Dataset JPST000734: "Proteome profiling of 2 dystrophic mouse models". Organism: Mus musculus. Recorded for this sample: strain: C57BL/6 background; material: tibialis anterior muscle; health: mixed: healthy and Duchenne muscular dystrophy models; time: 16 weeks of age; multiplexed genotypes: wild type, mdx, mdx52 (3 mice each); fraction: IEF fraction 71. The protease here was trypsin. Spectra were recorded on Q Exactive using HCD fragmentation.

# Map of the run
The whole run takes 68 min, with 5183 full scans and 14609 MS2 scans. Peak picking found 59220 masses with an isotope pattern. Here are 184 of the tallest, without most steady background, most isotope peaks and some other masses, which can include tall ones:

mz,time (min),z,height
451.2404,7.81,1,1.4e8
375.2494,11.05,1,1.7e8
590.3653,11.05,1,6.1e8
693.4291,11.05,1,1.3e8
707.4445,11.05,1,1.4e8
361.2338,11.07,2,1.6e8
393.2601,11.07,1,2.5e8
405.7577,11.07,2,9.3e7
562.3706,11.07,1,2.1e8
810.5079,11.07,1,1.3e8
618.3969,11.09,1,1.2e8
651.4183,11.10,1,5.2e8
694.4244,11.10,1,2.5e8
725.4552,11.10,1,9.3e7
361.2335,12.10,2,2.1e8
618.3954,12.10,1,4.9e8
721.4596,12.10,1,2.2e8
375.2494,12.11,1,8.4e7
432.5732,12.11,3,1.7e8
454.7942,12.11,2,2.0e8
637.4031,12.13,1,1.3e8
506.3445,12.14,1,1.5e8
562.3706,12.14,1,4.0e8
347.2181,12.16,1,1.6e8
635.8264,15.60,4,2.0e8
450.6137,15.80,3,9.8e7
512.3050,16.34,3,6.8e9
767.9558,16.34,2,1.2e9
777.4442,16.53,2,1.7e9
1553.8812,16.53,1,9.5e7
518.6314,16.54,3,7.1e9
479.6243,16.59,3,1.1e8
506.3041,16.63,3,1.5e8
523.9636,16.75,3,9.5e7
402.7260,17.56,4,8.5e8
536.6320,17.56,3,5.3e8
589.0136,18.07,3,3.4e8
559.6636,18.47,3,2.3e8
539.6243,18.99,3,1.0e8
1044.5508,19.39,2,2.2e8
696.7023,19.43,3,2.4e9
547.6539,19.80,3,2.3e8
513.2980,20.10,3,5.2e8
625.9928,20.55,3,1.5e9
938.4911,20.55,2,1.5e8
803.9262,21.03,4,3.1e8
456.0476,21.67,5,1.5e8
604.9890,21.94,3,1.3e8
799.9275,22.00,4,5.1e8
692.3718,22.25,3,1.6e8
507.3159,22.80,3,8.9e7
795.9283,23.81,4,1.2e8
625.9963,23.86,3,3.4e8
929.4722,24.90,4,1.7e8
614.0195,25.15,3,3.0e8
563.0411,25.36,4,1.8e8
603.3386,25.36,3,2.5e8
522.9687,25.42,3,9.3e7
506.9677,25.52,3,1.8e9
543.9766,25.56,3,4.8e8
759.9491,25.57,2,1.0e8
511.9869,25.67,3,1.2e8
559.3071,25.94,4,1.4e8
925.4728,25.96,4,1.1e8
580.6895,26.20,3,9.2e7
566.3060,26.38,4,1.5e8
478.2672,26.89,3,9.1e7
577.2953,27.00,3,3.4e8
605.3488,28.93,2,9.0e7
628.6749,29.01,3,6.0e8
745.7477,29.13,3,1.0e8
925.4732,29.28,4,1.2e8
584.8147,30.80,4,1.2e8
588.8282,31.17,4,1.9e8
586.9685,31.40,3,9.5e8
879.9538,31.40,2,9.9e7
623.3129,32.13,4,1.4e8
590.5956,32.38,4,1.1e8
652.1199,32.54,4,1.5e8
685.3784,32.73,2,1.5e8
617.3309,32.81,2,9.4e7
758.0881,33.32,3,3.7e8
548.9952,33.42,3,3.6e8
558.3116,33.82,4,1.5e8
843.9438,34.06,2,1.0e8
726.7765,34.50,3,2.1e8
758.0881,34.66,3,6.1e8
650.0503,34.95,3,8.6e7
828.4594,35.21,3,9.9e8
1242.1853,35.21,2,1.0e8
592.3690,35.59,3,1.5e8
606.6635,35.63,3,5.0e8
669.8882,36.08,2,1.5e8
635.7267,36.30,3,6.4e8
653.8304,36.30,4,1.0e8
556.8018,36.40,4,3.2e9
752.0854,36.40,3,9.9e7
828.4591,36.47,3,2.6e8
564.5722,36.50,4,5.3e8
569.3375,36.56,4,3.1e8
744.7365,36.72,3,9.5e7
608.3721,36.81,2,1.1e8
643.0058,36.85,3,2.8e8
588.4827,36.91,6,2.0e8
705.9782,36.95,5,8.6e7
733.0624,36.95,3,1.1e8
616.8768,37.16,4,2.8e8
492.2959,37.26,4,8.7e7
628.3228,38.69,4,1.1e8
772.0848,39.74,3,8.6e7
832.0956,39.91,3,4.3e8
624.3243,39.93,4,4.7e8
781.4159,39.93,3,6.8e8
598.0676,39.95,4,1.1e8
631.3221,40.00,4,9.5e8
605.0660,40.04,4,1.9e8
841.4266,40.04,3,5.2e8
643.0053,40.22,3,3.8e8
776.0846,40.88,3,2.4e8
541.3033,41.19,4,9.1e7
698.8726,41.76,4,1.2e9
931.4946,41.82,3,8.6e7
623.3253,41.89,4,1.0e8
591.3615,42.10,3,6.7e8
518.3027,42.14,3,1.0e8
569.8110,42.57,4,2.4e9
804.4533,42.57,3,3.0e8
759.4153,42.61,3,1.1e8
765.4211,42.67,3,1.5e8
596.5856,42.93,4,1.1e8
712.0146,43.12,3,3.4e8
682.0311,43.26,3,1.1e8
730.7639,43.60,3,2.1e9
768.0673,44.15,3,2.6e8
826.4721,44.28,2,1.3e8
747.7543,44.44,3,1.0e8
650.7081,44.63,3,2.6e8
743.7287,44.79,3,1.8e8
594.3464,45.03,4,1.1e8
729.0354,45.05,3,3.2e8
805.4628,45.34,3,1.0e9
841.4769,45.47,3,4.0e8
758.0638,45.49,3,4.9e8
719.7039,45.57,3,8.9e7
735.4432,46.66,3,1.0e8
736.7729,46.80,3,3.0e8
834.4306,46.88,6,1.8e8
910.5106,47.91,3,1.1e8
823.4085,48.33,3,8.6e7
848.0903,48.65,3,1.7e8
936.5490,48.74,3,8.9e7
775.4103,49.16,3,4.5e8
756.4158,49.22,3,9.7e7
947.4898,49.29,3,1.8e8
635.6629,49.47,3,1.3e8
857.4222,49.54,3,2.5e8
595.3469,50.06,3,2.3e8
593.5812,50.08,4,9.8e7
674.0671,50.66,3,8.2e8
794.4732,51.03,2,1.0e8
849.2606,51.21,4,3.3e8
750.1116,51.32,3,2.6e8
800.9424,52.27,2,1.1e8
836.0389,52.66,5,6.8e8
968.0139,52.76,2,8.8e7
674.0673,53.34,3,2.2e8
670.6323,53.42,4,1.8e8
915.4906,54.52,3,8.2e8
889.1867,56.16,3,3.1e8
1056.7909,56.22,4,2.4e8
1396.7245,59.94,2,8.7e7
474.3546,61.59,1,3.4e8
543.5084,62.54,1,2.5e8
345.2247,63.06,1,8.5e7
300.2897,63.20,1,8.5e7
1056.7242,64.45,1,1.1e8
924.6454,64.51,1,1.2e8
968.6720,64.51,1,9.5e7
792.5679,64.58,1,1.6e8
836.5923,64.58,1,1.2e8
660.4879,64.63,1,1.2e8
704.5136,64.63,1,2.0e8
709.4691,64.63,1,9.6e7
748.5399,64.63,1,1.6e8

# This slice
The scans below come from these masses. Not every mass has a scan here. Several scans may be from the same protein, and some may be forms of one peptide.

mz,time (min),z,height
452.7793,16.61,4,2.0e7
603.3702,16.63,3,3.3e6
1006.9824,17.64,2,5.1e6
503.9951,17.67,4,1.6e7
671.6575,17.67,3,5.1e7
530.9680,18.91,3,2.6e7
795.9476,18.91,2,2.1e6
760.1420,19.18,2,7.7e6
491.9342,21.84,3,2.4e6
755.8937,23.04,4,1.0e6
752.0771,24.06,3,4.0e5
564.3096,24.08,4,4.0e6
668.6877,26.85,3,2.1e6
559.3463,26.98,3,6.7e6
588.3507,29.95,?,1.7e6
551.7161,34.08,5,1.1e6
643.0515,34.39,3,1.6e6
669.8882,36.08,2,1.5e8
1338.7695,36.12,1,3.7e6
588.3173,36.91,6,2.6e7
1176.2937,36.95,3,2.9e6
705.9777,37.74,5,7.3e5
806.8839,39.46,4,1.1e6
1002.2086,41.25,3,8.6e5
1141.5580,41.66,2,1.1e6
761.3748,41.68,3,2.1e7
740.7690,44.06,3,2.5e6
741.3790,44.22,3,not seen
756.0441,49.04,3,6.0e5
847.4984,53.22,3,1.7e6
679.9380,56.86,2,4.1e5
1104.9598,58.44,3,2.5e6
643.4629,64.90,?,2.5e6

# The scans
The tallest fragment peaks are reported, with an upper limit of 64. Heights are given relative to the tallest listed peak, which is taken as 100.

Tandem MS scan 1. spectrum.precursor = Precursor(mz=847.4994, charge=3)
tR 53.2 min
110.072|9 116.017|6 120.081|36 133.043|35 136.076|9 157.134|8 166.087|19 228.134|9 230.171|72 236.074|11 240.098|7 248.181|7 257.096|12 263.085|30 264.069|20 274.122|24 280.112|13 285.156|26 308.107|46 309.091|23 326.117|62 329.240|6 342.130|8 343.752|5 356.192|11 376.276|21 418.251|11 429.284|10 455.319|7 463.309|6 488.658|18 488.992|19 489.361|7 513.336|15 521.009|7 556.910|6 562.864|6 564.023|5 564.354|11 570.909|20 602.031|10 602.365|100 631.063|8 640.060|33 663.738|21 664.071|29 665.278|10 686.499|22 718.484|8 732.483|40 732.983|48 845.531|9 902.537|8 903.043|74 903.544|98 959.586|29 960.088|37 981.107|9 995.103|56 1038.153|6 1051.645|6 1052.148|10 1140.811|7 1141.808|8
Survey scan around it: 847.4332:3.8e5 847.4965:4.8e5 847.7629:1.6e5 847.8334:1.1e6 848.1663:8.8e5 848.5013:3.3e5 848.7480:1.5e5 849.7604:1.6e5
Putative peptide: [TMT6plex]-VK[TMT6plex]PK[TMT6plex]PPEPEDLAIIC[Carbamidomethyl]F (very high)
Peak identities:
  903.544 b10^2 iso1
  903.043 b10^2
  230.171 tag ion
  326.117 y2
  995.103 b12^2
  732.983 b7^2 iso1
  308.107 y2-18
  732.483 b7^2
  960.088 b11^2 iso1
  120.081 F immonium
  133.043 C(cam) immonium
  959.586 b11^2
  686.499 b2
  570.909 b4^2
  166.087 y1
  665.278 internal-PPEPED
  1052.148 b13^2 iso1
  845.531 b9^2
  342.130 internal-PED
  1141.808 b4 iso1
  1140.811 b4
  1051.645 b13^2
  329.240 b1
  343.752 b2^2

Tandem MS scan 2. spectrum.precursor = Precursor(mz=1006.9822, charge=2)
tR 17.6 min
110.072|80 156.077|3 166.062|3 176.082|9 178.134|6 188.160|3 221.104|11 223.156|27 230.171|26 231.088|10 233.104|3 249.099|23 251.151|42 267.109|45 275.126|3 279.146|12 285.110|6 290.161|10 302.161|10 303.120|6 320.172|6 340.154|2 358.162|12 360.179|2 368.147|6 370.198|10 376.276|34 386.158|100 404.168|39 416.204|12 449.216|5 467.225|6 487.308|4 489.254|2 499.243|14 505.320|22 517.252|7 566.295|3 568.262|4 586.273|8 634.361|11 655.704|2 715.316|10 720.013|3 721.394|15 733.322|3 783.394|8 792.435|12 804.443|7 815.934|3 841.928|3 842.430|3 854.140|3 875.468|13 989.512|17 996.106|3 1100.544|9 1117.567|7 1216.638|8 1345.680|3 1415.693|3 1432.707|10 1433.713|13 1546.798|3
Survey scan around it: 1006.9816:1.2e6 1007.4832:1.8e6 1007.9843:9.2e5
Putative peptide: EHHLSEVQNM[Oxidation]ASEEK[TMT6plex] (very high)
Peak identities:
  386.158 b3-18
  110.072 H immonium
  267.109 b2
  251.151 internal-HL
  404.168 b3
  376.276 y1
  223.156 internal-HL-28
  230.171 tag ion
  249.099 b2-18
  505.320 y2
  989.512 y7-64
  721.394 y4
  499.243 b4-18
  1433.713 y11-64 iso1
  875.468 y6-64
  792.435 y5
  634.361 y3
  715.316 b6-18
  1432.707 y11-64
  586.273 b5-18
  1216.638 y9-64
  1117.567 y8-64
  517.252 b4
  467.225 internal-HLSE
  487.308 y2-18
  1345.680 y10-64
  733.322 b6
  275.126 internal-HH
  489.254 a4

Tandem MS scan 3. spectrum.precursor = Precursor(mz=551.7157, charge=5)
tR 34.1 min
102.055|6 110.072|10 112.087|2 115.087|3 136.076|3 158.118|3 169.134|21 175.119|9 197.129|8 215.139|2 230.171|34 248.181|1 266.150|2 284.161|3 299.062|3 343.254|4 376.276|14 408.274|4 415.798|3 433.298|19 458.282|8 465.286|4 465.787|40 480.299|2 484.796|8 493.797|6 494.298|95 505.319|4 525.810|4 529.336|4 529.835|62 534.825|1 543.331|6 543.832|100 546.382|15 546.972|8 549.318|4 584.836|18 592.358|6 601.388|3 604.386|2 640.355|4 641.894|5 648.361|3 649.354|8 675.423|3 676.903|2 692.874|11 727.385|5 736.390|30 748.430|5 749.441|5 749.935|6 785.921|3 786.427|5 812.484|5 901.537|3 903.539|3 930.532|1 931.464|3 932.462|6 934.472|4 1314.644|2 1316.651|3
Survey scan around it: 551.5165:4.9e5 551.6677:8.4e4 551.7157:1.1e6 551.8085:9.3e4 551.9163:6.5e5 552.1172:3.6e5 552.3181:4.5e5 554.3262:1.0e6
Putative peptide: [TMT6plex]-LDK[TMT6plex]DGVPVSSEAERHELGK[TMT6plex] via the M+1 peak (very high)
Peak identities:
  543.832 b6^2
  494.298 b5^2
  465.787 b4^2
  230.171 tag ion
  736.390 y11^2
  169.134 internal-VP-28
  433.298 y2
  584.836 y8^2
  546.382 y3
  376.276 y1
  692.874 y10^2
  110.072 H immonium
  484.796 y6^2
  649.354 y9^2
  458.282 b2
  197.129 internal-VP
  102.055 E immonium
  592.358 b7^2
  812.484 y5
  641.894 b8^2
  786.427 y12^2 iso1
  727.385 y11-18^2
  640.355 y9-18^2
  408.274 b3^2
  549.318 y7^2
  343.254 b1
  675.423 y4
  284.161 internal-PVS
  785.921 y12^2
  266.150 internal-PVS-18
  112.087 R-17 immonium
  534.825 b6-18^2

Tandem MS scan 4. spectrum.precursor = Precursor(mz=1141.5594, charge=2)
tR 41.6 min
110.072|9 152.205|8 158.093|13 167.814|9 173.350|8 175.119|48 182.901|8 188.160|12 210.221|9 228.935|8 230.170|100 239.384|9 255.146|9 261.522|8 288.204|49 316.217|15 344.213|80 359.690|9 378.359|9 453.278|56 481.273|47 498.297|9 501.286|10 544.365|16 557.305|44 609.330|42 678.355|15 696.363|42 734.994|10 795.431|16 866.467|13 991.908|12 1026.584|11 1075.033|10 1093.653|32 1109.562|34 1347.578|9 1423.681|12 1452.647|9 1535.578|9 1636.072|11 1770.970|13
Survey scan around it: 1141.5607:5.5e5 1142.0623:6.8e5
Putative peptide: [TMT6plex]-NHQSVAEYNIFEGM[Oxidation]ELR (very high)
Peak identities:
  230.170 tag ion
  344.213 b1
  453.278 a2
  288.204 y2
  175.119 y1
  481.273 b2
  557.305 y5-64
  609.330 b3
  696.363 b4
  1109.562 prec-64^2
  795.431 b5
  316.217 a1
  678.355 b4-18
  158.093 y1-17
  866.467 b6
  1423.681 y12-64
  110.072 H immonium

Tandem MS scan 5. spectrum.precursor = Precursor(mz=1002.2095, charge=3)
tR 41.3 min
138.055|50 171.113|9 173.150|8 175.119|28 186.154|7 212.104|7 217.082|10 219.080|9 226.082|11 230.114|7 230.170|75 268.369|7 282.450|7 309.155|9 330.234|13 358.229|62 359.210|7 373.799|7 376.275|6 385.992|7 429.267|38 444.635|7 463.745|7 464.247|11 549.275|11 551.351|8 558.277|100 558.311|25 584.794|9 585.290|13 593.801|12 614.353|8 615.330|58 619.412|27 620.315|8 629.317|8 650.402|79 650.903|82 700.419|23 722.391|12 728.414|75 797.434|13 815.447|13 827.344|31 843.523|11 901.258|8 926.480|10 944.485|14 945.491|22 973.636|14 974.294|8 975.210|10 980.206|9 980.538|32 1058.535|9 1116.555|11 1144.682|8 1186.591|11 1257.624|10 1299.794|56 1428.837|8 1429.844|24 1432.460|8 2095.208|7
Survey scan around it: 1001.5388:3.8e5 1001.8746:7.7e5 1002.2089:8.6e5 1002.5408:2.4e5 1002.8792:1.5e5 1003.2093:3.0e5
Putative peptide: [TMT6plex]-QAEGLSENGAAM[Oxidation]AVEPTQIQLSK[TMT6plex]R via the M+2 peak (very high)
Peak identities:
  650.903 y9^2 iso1
  650.402 y9^2
  230.170 tag ion
  728.414 b5
  358.229 b1
  615.330 b4
  1299.794 y9
  429.267 b2
  980.538 prec-64^3 iso1
  175.119 y1
  619.412 y3
  558.311 b3
  1429.844 y10 iso1
  700.419 a5
  945.491 b7 iso1
  944.485 b7
  973.636 y6
  330.234 a1
  815.447 b6
  797.434 b6-18
  1186.591 b10
  843.523 y5-17
  217.082 internal-SE
  1257.624 b11
  926.480 b7-18
  1058.535 b8
  219.080 internal-AM[Oxidation]
  980.206 prec-64^3
  171.113 internal-GL
  551.351 y7^2
  1428.837 y10
  230.114 internal-TQ
  212.104 internal-TQ-18

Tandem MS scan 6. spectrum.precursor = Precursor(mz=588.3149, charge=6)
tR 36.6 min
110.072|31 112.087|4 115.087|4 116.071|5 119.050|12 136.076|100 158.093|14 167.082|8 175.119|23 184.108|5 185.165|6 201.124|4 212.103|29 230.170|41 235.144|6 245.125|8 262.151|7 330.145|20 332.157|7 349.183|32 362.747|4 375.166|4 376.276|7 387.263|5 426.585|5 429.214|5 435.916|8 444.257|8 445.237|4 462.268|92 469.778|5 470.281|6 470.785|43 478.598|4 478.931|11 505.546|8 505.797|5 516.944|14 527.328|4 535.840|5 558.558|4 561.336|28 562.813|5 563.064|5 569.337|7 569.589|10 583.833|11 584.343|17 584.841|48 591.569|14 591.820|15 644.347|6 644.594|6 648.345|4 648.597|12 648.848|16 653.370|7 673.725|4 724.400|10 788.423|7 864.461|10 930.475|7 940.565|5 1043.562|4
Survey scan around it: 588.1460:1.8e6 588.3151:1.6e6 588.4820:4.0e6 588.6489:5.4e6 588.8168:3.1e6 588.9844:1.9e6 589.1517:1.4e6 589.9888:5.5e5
Putative peptide: [TMT6plex]-HK[TMT6plex]TDLNHENLK[TMT6plex]GGDDLDPNYVLSSR (high)
Peak identities:
  136.076 Y immonium
  462.268 y4
  470.785 b4^2
  230.170 tag ion
  349.183 y3
  110.072 H immonium
  212.103 internal-PN
  561.336 y5
  175.119 y1
  584.343 b6^2
  158.093 y1-17
  724.400 y6
  245.125 y2-17
  444.257 y4-18
  332.157 y3-17
  262.151 y2
  940.565 b4
  184.108 internal-PN-28
  445.237 y4-17
  112.087 R-17 immonium
  201.124 internal-LS
  362.747 b2^2
  527.328 b5^2
  478.598 b8^3
  375.166 internal-PNY

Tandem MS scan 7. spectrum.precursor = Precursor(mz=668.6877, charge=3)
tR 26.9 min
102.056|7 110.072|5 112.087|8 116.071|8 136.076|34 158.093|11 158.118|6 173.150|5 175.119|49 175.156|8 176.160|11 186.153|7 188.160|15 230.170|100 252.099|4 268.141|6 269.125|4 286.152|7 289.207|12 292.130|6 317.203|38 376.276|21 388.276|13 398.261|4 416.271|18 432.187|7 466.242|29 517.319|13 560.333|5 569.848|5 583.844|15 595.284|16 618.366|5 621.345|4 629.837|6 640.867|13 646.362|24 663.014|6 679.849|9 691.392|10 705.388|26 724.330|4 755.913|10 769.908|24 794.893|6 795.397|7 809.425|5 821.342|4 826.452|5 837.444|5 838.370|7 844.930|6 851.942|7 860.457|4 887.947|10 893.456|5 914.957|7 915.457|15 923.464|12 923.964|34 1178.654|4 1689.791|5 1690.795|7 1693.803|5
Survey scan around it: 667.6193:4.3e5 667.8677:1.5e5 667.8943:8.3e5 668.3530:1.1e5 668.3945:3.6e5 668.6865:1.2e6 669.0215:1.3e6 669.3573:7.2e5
Putative peptide: [TMT6plex]-SVTEYK[TMT6plex]NEEYQR (very high)
Peak identities:
  230.170 tag ion
  175.119 y1
  317.203 b1
  136.076 Y immonium
  466.242 y3
  705.388 b8^2
  646.362 b4
  769.908 b9^2
  416.271 b2
  595.284 y4
  583.844 b6^2
  640.867 b7^2
  388.276 a2
  517.319 b3
  289.207 a1
  158.093 y1-17
  679.849 y8^2
  112.087 R-17 immonium
  795.397 y10^2 iso1
  102.056 E immonium
  838.370 y6
  286.152 y2-17
  794.893 y10^2
  663.014 prec-17^3
  292.130 internal-YQ
  618.366 a4
  809.425 b5
  724.330 y5
  821.342 y6-17
  398.261 b2-18

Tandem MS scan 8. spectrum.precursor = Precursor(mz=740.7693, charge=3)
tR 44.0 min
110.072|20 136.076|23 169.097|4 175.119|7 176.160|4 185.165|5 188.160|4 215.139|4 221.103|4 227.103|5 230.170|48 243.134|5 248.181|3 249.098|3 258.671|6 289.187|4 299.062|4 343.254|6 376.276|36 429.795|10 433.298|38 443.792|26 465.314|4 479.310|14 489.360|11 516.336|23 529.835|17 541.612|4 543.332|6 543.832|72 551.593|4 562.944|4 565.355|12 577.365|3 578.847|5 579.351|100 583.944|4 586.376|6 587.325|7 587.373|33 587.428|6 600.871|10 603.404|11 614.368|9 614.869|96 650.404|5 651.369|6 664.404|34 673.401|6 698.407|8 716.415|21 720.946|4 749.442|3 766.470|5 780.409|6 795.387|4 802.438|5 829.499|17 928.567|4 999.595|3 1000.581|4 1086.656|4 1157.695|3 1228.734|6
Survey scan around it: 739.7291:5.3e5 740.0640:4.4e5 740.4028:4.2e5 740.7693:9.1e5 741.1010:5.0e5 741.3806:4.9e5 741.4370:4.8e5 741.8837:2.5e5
Putative peptide: [TMT6plex]-K[TMT6plex]IGEAEAAVIEAM[Oxidation]GK[TMT6plex] (very high)
Peak identities:
  579.351 b7^2
  614.869 b8^2
  543.832 b6^2
  230.170 tag ion
  433.298 y2
  376.276 y1
  664.404 b9^2
  587.373 y4-64
  443.792 b4^2
  516.336 y3-64
  716.415 y5-64
  829.499 y6-64
  479.310 b5^2
  587.428 b1
  1228.734 b8
  651.369 y4
  780.409 y5
  243.134 internal-IE
  720.946 b10^2
  1086.656 b6
  928.567 y7-64
  215.139 internal-IE-28
  1157.695 b7

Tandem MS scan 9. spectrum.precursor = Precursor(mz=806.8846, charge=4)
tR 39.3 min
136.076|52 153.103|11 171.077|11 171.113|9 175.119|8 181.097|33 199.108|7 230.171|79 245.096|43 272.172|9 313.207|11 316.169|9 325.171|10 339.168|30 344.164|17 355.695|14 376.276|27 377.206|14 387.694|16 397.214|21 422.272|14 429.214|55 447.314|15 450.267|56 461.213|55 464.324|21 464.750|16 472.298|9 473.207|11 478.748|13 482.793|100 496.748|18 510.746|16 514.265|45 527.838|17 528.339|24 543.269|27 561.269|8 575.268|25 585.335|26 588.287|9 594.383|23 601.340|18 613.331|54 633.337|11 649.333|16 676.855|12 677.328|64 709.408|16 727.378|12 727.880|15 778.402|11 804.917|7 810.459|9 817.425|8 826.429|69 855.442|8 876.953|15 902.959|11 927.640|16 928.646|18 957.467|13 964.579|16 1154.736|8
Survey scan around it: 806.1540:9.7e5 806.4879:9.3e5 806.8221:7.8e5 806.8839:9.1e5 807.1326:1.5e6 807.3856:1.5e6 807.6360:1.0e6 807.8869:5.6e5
Putative peptide: [TMT6plex]-M[Oxidation]HYPM[Oxidation]VEYC[Carbamidomethyl]TPTTSGEDVRDFAK[TMT6plex] (very high)
Peak identities:
  482.793 y6^2
  230.171 tag ion
  826.429 y13^2
  677.328 b3
  450.267 b2-64
  461.213 b5^2
  613.331 b3-64
  136.076 Y immonium
  514.265 b2
  245.096 internal-PM[Oxidation]
  181.097 internal-TP-18
  339.168 b3^2
  376.276 y1
  575.268 b7^2
  594.383 y3
  344.164 internal-PM[Oxidation]V
  387.694 b4^2
  510.746 b6^2
  709.408 y4
  649.333 a3
  964.579 y6
  727.880 y11^2 iso1
  876.953 y14^2
  447.314 y2
  377.206 b1
  727.378 y11^2
  676.855 y10^2
  473.207 internal-PM[Oxidation]VE
  633.337 y9^2
  171.113 internal-TP-28
  817.425 y13-18^2
  199.108 internal-TP

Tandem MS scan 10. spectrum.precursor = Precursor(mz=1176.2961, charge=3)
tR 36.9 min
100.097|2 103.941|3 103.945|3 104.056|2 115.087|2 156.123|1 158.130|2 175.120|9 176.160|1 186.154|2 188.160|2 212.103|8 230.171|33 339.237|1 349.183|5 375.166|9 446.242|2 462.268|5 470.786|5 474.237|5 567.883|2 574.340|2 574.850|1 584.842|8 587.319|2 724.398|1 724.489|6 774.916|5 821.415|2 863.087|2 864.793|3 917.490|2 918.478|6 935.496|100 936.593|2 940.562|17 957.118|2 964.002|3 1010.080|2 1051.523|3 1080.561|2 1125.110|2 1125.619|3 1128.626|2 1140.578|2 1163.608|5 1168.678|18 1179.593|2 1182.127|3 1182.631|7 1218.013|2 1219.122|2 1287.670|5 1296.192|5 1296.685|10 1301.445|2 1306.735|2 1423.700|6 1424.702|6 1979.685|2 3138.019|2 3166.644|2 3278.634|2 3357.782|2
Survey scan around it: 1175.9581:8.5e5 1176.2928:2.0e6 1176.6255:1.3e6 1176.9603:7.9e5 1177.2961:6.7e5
Putative peptide: [TMT6plex]-HK[TMT6plex]TDLN[Deamidated]HENLK[TMT6plex]GGDDLDPNYVLSSR via the M+1 peak (high)
Peak identities:
  935.496 y8
  230.171 tag ion
  1168.678 b6
  940.562 b4
  1296.685 b17^2 iso1
  375.166 internal-PNY
  175.120 y1
  584.842 b6^2
  212.103 internal-PN
  1182.631 b15^2 iso1
  918.478 y8-17
  724.489 b2
  1296.192 b17^2
  1163.608 y10
  349.183 y3
  462.268 y4
  470.786 b4^2
  1287.670 b17-17^2
  774.916 b9^2
  474.237 internal-PNYV
  1182.127 b15^2
  917.490 y8-18
  587.319 internal-PNYVL
  1010.080 b11^2
  574.340 internal-K[TMT6plex]TD
  821.415 y7-17
  1179.593 y19^2
  724.398 y6
  339.237 a1

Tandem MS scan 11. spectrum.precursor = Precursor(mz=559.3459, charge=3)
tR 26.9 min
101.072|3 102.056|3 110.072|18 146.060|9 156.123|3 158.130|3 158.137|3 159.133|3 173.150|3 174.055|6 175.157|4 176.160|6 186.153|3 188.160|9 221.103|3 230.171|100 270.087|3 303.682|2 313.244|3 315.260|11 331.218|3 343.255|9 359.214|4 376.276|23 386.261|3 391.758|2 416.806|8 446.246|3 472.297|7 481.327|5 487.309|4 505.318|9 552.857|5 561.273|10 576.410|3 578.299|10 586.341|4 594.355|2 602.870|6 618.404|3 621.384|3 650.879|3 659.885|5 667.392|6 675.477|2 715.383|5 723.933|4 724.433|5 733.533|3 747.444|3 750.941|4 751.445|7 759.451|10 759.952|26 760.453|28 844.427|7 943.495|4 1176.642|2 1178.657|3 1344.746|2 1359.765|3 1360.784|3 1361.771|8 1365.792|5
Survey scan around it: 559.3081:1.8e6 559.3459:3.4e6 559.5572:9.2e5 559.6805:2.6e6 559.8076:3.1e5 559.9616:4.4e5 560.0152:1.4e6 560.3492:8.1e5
Putative peptide: [TMT6plex]-IENEEVK[TMT6plex]K[TMT6plex] (very high)
Peak identities:
  230.171 tag ion
  376.276 y1
  315.260 a1
  343.255 b1
  416.806 y3^2
  844.427 b5
  472.297 b2
  667.392 y7^2
  602.870 y6^2
  715.383 b4
  481.327 y4^2
  586.341 b3
  943.495 b6
  733.533 y2
  102.056 E immonium
  650.879 b7^2
  594.355 y6-17^2

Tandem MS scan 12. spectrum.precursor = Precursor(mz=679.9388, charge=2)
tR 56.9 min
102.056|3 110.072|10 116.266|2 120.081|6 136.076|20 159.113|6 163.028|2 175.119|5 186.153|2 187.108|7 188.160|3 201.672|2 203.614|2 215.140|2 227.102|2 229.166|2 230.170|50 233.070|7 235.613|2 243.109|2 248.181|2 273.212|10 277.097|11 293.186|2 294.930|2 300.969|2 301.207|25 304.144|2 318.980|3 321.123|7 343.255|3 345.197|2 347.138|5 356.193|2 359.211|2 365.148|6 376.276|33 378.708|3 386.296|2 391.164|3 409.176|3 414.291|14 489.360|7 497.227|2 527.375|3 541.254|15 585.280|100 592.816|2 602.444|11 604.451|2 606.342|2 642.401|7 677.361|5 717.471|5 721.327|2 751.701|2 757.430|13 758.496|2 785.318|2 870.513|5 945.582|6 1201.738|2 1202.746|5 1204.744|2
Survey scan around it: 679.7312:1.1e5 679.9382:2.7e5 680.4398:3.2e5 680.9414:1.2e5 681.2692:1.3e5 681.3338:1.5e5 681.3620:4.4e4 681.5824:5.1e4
Putative peptide: [TMT6plex]-AILDDLLK[TMT6plex] (very high)
Peak identities:
  230.170 tag ion
  376.276 y1
  301.207 b1
  414.291 b2
  757.430 b5
  602.444 y3
  273.212 a1
  642.401 b4
  489.360 y2
  945.582 y6
  717.471 y4
  870.513 b6
  527.375 b3
  386.296 a2

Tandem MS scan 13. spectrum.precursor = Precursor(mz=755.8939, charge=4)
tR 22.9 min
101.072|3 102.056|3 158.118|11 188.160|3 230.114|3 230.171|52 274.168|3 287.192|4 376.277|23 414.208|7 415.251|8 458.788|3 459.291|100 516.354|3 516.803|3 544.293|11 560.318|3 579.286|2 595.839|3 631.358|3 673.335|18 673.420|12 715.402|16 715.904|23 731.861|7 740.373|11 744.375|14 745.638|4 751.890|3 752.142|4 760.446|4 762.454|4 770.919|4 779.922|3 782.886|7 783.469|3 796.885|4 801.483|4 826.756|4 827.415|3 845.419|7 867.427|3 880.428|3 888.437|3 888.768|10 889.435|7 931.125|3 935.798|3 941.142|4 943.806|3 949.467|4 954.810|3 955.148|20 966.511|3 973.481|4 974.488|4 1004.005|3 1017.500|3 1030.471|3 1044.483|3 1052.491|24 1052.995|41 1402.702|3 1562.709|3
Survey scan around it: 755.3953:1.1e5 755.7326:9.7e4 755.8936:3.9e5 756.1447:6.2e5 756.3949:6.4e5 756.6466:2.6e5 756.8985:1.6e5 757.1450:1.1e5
Putative peptide: [TMT6plex]-GQEEATQTTMREPAATGDVQGTRK[TMT6plex] (very high)
Peak identities:
  459.291 y6^2
  230.171 tag ion
  1052.995 b18^2 iso1
  1052.491 b18^2
  376.277 y1
  715.904 y12^2 iso1
  673.335 b4
  715.402 y12^2
  744.375 b5
  673.420 y4-17
  544.293 b3
  415.251 b2
  845.419 b6
  731.861 b11^2
  287.192 b1
  974.488 b7 iso1
  801.483 y5-17
  973.481 b7
  770.919 y13-18^2
  631.358 y10^2
  101.072 Q immonium
  102.056 E immonium
  595.839 y9^2
  880.428 b14^2
  230.114 internal-TQ
  779.922 y13^2
  516.803 y7^2
  827.415 b6-18

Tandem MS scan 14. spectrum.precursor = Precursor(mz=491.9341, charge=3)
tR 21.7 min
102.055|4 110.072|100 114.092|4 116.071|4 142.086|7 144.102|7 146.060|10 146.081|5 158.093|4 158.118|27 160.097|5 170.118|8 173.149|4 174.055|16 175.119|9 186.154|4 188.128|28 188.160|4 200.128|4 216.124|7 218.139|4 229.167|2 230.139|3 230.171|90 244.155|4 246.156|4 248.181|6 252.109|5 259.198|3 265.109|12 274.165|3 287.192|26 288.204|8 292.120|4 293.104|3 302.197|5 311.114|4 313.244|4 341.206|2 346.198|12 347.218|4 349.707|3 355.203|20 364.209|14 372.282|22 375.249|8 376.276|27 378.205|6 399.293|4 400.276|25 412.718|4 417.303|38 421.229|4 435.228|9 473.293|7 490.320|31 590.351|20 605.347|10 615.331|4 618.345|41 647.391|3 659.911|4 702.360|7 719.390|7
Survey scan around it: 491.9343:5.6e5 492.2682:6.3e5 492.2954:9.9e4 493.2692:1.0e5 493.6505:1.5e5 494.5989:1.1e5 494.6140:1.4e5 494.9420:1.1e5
Putative peptide: [TMT6plex]-GIW[Dioxidation]HNDNK[TMT6plex] (high)
Peak identities:
  110.072 H immonium
  230.171 tag ion
  618.345 b3
  490.320 y2
  376.276 y1
  287.192 b1
  400.276 b2
  372.282 a2
  590.351 a3
  605.347 y3
  435.228 b5^2
  473.293 y2-17
  702.360 y4-17
  719.390 y4
  378.205 b4^2
  252.109 internal-HN
  259.198 a1

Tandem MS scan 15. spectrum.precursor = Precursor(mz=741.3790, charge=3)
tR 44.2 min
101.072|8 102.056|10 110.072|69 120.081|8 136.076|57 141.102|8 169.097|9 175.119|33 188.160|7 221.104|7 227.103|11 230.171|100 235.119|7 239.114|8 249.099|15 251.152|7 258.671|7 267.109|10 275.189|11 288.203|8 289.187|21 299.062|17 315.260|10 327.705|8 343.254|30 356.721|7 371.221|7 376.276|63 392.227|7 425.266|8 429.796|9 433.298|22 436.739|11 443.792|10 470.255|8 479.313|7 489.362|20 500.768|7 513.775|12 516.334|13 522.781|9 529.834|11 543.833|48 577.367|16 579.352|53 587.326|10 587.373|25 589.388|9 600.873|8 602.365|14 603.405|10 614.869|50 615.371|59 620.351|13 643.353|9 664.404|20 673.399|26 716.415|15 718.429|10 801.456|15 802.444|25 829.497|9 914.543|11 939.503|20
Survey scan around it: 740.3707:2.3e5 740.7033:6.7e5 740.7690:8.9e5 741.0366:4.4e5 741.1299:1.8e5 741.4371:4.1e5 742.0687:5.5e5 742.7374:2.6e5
Putative peptide: no peptide assigned

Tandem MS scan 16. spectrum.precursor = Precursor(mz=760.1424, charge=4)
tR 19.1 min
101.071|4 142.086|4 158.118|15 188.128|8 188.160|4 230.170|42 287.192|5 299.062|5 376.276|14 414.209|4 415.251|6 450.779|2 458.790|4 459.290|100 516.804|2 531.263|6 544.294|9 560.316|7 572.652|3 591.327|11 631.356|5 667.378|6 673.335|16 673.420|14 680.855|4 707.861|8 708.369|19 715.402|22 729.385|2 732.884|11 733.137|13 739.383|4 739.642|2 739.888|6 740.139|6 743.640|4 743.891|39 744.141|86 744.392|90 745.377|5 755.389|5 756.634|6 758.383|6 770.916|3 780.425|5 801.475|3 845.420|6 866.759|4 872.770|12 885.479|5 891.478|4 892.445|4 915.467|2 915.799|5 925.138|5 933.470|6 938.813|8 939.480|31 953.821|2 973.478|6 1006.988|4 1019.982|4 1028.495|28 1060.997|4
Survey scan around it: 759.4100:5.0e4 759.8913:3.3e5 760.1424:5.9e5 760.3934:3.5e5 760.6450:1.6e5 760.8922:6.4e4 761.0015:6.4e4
Putative peptide: [TMT6plex]-GQEEATQTTM[Oxidation]REPAATGDVQGTRK[TMT6plex] via the M+1 peak (high)
Peak identities:
  459.290 y6^2
  744.392 prec-64^4 iso2
  744.141 prec-64^4 iso1
  230.170 tag ion
  743.891 prec-64^4
  715.402 y12^2
  673.335 b4
  673.420 y4-17
  376.276 y1
  544.294 b3
  415.251 b2
  845.420 b6
  973.478 b7
  631.356 y10^2
  287.192 b1
  755.389 prec-18^4
  101.071 Q immonium
  801.475 y5-17
  770.916 y13-18^2
  516.804 y7^2
  450.779 y6-17^2

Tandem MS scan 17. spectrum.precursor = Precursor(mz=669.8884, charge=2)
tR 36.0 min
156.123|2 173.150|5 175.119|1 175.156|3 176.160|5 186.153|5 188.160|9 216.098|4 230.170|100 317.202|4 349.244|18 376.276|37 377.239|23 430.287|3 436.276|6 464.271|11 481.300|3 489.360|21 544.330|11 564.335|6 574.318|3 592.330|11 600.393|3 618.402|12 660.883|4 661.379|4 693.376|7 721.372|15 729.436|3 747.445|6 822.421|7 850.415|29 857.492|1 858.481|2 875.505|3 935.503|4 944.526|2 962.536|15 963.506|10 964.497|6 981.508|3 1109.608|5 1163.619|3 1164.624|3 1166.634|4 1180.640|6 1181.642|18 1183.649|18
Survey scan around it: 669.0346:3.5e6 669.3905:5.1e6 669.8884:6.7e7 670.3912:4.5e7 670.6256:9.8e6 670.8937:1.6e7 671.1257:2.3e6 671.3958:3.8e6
Putative peptide: [TMT6plex]-FSQEEIK[TMT6plex] (very high)
Peak identities:
  230.170 tag ion
  376.276 y1
  850.415 b5
  377.239 b1
  489.360 y2
  349.244 a1
  962.536 y6
  721.372 b4
  618.402 y3
  592.330 b3
  464.271 b2
  963.506 b6
  822.421 a5
  693.376 a4
  747.445 y4
  564.335 a3
  436.276 a2
  661.379 prec-17^2
  935.503 a6
  660.883 prec-18^2
  216.098 internal-SQ
  875.505 y5
  600.393 y3-18
  574.318 b3-18
  729.436 y4-18
  858.481 y5-17
  944.526 y6-18
  857.492 y5-18

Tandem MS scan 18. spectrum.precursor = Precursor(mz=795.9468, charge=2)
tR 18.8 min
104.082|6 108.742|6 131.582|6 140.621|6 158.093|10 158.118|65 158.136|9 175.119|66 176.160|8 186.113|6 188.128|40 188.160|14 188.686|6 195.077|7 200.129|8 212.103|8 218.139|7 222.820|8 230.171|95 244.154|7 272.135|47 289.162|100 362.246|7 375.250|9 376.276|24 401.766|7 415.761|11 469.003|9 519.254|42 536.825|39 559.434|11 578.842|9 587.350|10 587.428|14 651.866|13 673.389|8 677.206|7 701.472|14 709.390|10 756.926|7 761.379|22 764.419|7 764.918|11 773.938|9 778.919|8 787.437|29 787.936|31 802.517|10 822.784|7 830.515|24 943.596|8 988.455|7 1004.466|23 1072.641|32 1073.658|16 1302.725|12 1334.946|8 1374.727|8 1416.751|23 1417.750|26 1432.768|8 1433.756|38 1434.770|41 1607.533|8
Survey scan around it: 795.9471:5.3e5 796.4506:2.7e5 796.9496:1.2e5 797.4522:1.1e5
Putative peptide: [TMT6plex]-K[TMT6plex]NELETENR (very high)
Peak identities:
  289.162 y2
  230.171 tag ion
  175.119 y1
  272.135 y2-17
  519.254 y4
  536.825 b5^2
  1072.641 b5
  787.936 prec-17^2 iso1
  787.437 prec-17^2
  830.515 b3
  1004.466 y8
  761.379 y6
  701.472 b2
  587.428 b1
  651.866 b7^2
  1302.725 b7
  559.434 a1
  802.517 a3
  587.350 b6^2
  158.093 y1-17
  943.596 b4

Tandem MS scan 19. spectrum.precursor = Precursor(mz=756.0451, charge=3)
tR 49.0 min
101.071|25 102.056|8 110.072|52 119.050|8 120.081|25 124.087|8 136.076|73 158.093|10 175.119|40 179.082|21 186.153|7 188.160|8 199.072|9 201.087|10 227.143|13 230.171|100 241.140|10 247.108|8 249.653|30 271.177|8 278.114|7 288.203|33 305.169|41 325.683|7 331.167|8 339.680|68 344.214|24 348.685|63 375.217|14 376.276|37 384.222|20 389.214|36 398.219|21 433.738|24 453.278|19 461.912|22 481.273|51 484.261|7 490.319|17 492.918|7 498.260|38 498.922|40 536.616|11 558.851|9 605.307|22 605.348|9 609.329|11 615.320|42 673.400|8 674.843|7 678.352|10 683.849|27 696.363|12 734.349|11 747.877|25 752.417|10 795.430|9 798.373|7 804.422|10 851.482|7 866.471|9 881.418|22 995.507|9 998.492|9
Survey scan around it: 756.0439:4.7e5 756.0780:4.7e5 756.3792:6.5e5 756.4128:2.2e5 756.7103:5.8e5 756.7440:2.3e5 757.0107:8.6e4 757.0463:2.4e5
Relative to scan 4, this peptide measures about 15.99 Da lighter. Shared peaks include that scan's b1, b2, b3, b4, b5, b6, y1 and y2.
Putative peptide: [TMT6plex]-NHQSVAEYNIFEGMELR (very high)
Peak identities:
  230.171 tag ion
  136.076 Y immonium
  339.680 b4-18^2
  348.685 b4^2
  110.072 H immonium
  481.273 b2
  305.169 b3^2
  175.119 y1
  498.260 b7^2
  389.214 b5-18^2
  288.203 y2
  101.071 Q immonium
  120.081 F immonium
  344.214 b1
  433.738 b6^2
  605.307 y5
  881.418 y7
  398.219 b5^2
  453.278 a2
  696.363 b4
  609.329 b3
  734.349 y6
  241.140 b2^2
  158.093 y1-17
  678.352 b4-18
  201.087 internal-AE
  995.507 b7
  795.430 b5
  866.471 b6
  102.056 E immonium
  271.177 y2-17
  278.114 internal-YN

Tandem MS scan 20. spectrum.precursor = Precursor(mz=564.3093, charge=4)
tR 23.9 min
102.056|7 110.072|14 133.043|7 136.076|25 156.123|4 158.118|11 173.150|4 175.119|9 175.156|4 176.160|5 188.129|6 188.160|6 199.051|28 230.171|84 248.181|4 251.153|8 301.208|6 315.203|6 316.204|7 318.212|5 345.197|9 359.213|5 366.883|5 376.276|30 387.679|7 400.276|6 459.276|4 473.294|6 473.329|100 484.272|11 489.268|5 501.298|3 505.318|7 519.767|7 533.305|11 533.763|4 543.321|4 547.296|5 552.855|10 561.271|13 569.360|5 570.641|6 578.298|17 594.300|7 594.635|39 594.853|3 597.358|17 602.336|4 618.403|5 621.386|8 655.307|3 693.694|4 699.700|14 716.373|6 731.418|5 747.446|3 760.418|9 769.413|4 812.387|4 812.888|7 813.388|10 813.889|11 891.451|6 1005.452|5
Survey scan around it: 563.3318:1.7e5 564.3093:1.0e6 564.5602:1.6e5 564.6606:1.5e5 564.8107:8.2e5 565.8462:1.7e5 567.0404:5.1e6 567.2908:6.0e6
Putative peptide: [TMT6plex]-DRLYC[Carbamidomethyl]ENEK[TMT6plex]DPK[TMT6plex] (very high)
Peak identities:
  473.329 y2
  230.171 tag ion
  594.635 b10^3
  376.276 y1
  136.076 Y immonium
  597.358 b3-17
  484.272 b2-17
  760.418 b4-17
  345.197 b1
  251.153 b2^2
  133.043 C(cam) immonium
  102.056 E immonium
  716.373 internal-NEK[TMT6plex]D
  891.451 b10^2
  533.763 b6^2
  602.336 internal-EK[TMT6plex]D
  594.853 y6^2
  501.298 b2
  655.307 b8^2

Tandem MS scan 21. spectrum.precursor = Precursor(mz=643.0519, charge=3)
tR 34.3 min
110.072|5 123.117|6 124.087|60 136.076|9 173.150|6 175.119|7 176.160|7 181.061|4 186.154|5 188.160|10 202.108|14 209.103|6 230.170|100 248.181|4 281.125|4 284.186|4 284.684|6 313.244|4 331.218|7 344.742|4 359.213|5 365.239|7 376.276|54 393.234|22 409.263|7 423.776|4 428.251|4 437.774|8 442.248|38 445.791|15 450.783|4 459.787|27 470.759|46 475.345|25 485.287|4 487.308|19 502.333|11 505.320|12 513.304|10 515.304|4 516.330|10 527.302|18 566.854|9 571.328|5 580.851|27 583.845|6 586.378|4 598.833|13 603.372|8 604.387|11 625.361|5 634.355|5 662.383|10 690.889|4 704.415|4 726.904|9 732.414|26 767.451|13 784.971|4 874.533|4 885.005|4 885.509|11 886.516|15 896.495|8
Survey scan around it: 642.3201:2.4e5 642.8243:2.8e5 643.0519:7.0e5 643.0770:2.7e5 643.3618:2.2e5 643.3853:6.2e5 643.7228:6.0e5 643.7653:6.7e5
Putative peptide: [TMT6plex]-EK[TMT6plex]TTIEYEVK[TMT6plex] (very high)
Peak identities:
  230.170 tag ion
  376.276 y1
  459.787 b4^2
  580.851 b6^2
  475.345 y2
  767.451 y4
  604.387 y3
  516.330 b5^2
  662.383 b7^2
  726.904 b8^2
  136.076 Y immonium
  896.495 y5
  409.263 b3^2
  331.218 a1
  359.213 b1
  586.378 y3-18
  784.971 y9^2
  450.783 b4-18^2

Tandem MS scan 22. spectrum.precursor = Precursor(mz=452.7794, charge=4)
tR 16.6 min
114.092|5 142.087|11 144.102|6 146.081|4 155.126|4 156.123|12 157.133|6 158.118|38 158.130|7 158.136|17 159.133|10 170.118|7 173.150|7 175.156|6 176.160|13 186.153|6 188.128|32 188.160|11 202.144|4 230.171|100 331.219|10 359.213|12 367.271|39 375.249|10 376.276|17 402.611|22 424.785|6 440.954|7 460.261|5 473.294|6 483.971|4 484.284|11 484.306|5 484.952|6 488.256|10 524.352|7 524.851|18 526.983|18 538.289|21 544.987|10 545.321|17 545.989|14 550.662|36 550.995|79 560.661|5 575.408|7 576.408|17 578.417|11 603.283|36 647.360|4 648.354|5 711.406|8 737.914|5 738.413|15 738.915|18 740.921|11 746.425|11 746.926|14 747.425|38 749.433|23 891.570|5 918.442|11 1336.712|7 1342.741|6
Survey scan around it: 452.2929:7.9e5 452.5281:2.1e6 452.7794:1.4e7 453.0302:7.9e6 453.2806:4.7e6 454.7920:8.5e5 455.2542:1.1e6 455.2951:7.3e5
Putative peptide: [TMT6plex]-EEDK[TMT6plex]DK[TMT6plex]K[TMT6plex] (very high)
Peak identities:
  230.171 tag ion
  367.271 y2^2
  603.283 b3
  402.611 y4^3
  538.289 b5^2
  376.276 y1
  359.213 b1
  331.219 a1
  488.256 b2
  440.954 y5^3
  424.785 y3^2
  460.261 a2
  484.306 y6^3 iso1
  483.971 y6^3

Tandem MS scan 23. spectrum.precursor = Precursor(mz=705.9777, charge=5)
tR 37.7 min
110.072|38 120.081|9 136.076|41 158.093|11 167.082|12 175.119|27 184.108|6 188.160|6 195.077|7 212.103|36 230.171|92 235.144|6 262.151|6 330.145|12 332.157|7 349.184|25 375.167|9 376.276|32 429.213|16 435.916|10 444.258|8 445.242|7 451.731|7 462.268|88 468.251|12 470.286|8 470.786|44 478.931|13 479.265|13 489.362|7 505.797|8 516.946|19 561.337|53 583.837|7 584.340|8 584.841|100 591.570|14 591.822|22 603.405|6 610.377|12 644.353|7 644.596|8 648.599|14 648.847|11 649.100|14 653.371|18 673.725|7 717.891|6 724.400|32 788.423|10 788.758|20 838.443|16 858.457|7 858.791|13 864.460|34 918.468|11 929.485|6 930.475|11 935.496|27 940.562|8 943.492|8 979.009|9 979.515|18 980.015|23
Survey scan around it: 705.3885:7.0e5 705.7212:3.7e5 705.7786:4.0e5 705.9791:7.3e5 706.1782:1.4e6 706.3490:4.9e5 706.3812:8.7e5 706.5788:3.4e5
Relative to scan 6, this peptide measures about 1.01 Da heavier. Recurring here: scan 6's b4, b4^2, y1, y2, y3, y4, y5 and y6. Moved by the same mass, divided by the ion's charge: scan 6's b6^2 to 584.841, b8^3 to 478.931.
Putative peptide: [TMT6plex]-HK[TMT6plex]TDLN[Deamidated]HENLK[TMT6plex]GGDDLDPNYVLSSR (high)
Peak identities:
  584.841 b6^2
  230.171 tag ion
  462.268 y4
  561.337 y5
  470.786 b4^2
  136.076 Y immonium
  110.072 H immonium
  212.103 internal-PN
  864.460 b17^3
  724.400 y6
  935.496 y8
  175.119 y1
  349.184 y3
  788.758 b15^3 iso1
  516.946 b9^3
  653.371 b7^2
  838.443 y7
  479.265 b8^3 iso1
  478.931 b8^3
  468.251 y8^2
  158.093 y1-17
  918.468 y8-17
  788.423 b15^3
  435.916 b7^3
  375.167 internal-PNY
  444.258 y4-18
  940.562 b4
  445.242 y4-17
  673.725 b11^3
  332.157 y3-17
  262.151 y2
  184.108 internal-PN-28
  717.891 b8^2

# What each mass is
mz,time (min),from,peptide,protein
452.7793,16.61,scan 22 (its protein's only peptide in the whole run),[TMT6plex]-EEDK[TMT6plex]DK[TMT6plex]K[TMT6plex],Psmd2 (rests on one peptide)
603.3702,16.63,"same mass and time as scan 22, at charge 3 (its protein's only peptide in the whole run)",[TMT6plex]-EEDK[TMT6plex]DK[TMT6plex]K[TMT6plex],Psmd2 (rests on one peptide)
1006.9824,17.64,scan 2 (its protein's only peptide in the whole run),EHHLSEVQNM[Oxidation]ASEEK[TMT6plex],Idh3b (rests on one peptide)
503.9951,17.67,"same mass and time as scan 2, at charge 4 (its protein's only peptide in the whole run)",EHHLSEVQNM[Oxidation]ASEEK[TMT6plex],Idh3b (rests on one peptide)
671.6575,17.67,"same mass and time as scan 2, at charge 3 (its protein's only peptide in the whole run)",EHHLSEVQNM[Oxidation]ASEEK[TMT6plex],Idh3b (rests on one peptide)
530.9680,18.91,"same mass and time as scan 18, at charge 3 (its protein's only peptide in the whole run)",[TMT6plex]-K[TMT6plex]NELETENR,Hook3 (rests on one peptide)
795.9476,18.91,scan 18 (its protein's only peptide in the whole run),[TMT6plex]-K[TMT6plex]NELETENR,Hook3 (rests on one peptide)
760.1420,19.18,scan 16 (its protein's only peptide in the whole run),[TMT6plex]-GQEEATQTTM[Oxidation]REPAATGDVQGTRK[TMT6plex] via the M+1 peak,Xirp1 (rests on one peptide)
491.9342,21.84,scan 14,[TMT6plex]-GIW[Dioxidation]HNDNK[TMT6plex],Ckm (or a close relative)
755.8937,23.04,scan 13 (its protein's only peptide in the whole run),[TMT6plex]-GQEEATQTTMREPAATGDVQGTRK[TMT6plex],Xirp1 (rests on one peptide)
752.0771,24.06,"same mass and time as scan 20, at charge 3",[TMT6plex]-DRLYC[Carbamidomethyl]ENEK[TMT6plex]DPK[TMT6plex],Iars2
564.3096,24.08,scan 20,[TMT6plex]-DRLYC[Carbamidomethyl]ENEK[TMT6plex]DPK[TMT6plex],Iars2
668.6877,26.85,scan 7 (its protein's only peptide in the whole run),[TMT6plex]-SVTEYK[TMT6plex]NEEYQR,Ythdc1 (rests on one peptide)
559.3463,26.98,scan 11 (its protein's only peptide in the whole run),[TMT6plex]-IENEEVK[TMT6plex]K[TMT6plex],Srgap2 (rests on one peptide)
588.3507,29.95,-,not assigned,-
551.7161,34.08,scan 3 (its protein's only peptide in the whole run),[TMT6plex]-LDK[TMT6plex]DGVPVSSEAERHELGK[TMT6plex] via the M+1 peak,Ergic3 (rests on one peptide)
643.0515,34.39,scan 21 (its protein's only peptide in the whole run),[TMT6plex]-EK[TMT6plex]TTIEYEVK[TMT6plex],Pecam1 (rests on one peptide)
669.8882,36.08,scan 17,[TMT6plex]-FSQEEIK[TMT6plex],Myl11 (or a close relative)
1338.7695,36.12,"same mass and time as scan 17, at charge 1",[TMT6plex]-FSQEEIK[TMT6plex],Myl11 (or a close relative)
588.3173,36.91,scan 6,[TMT6plex]-HK[TMT6plex]TDLNHENLK[TMT6plex]GGDDLDPNYVLSSR,Ckm
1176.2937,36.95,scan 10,[TMT6plex]-HK[TMT6plex]TDLN[Deamidated]HENLK[TMT6plex]GGDDLDPNYVLSSR via the M+1 peak,Ckm
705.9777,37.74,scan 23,[TMT6plex]-HK[TMT6plex]TDLN[Deamidated]HENLK[TMT6plex]GGDDLDPNYVLSSR,Ckm
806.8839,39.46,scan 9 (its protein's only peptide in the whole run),[TMT6plex]-M[Oxidation]HYPM[Oxidation]VEYC[Carbamidomethyl]TPTTSGEDVRDFAK[TMT6plex],Dmd (rests on one peptide)
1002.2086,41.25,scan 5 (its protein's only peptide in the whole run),[TMT6plex]-QAEGLSENGAAM[Oxidation]AVEPTQIQLSK[TMT6plex]R via the M+2 peak,Dmd (rests on one peptide)
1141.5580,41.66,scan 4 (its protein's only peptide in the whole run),[TMT6plex]-NHQSVAEYNIFEGM[Oxidation]ELR,Dpysl3 (rests on one peptide)
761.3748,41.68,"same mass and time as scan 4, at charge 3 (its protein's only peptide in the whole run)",[TMT6plex]-NHQSVAEYNIFEGM[Oxidation]ELR,Dpysl3 (rests on one peptide)
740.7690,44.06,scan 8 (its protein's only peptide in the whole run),[TMT6plex]-K[TMT6plex]IGEAEAAVIEAM[Oxidation]GK[TMT6plex],Flot2 (rests on one peptide)
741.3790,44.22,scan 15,not assigned,-
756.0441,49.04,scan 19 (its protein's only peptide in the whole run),[TMT6plex]-NHQSVAEYNIFEGMELR,Dpysl3 (rests on one peptide)
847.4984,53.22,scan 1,[TMT6plex]-VK[TMT6plex]PK[TMT6plex]PPEPEDLAIIC[Carbamidomethyl]F,Acsl1
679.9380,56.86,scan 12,[TMT6plex]-AILDDLLK[TMT6plex],Acsl1
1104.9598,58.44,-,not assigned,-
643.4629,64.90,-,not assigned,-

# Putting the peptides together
- Scans 1 and 12: 2 peptides of Long-chain-fatty-acid--CoA ligase 1 (Acsl1, P41216). These scans cover residues 261-276 and 634-641 of its 699 residues.
- Scans 5 and 9: 2 peptides of Dystrophin (Dmd, P11531). These scans cover residues 1934-1957 and 3345-3367 of its 3678 residues.
- Scans 6, 10, 14 and 23: 2 peptides of Creatine kinase M-type (Ckm, P07310). These scans cover residues 106-130 and 216-223 of its 381 residues. 1 of the peptides could also come from a close relative.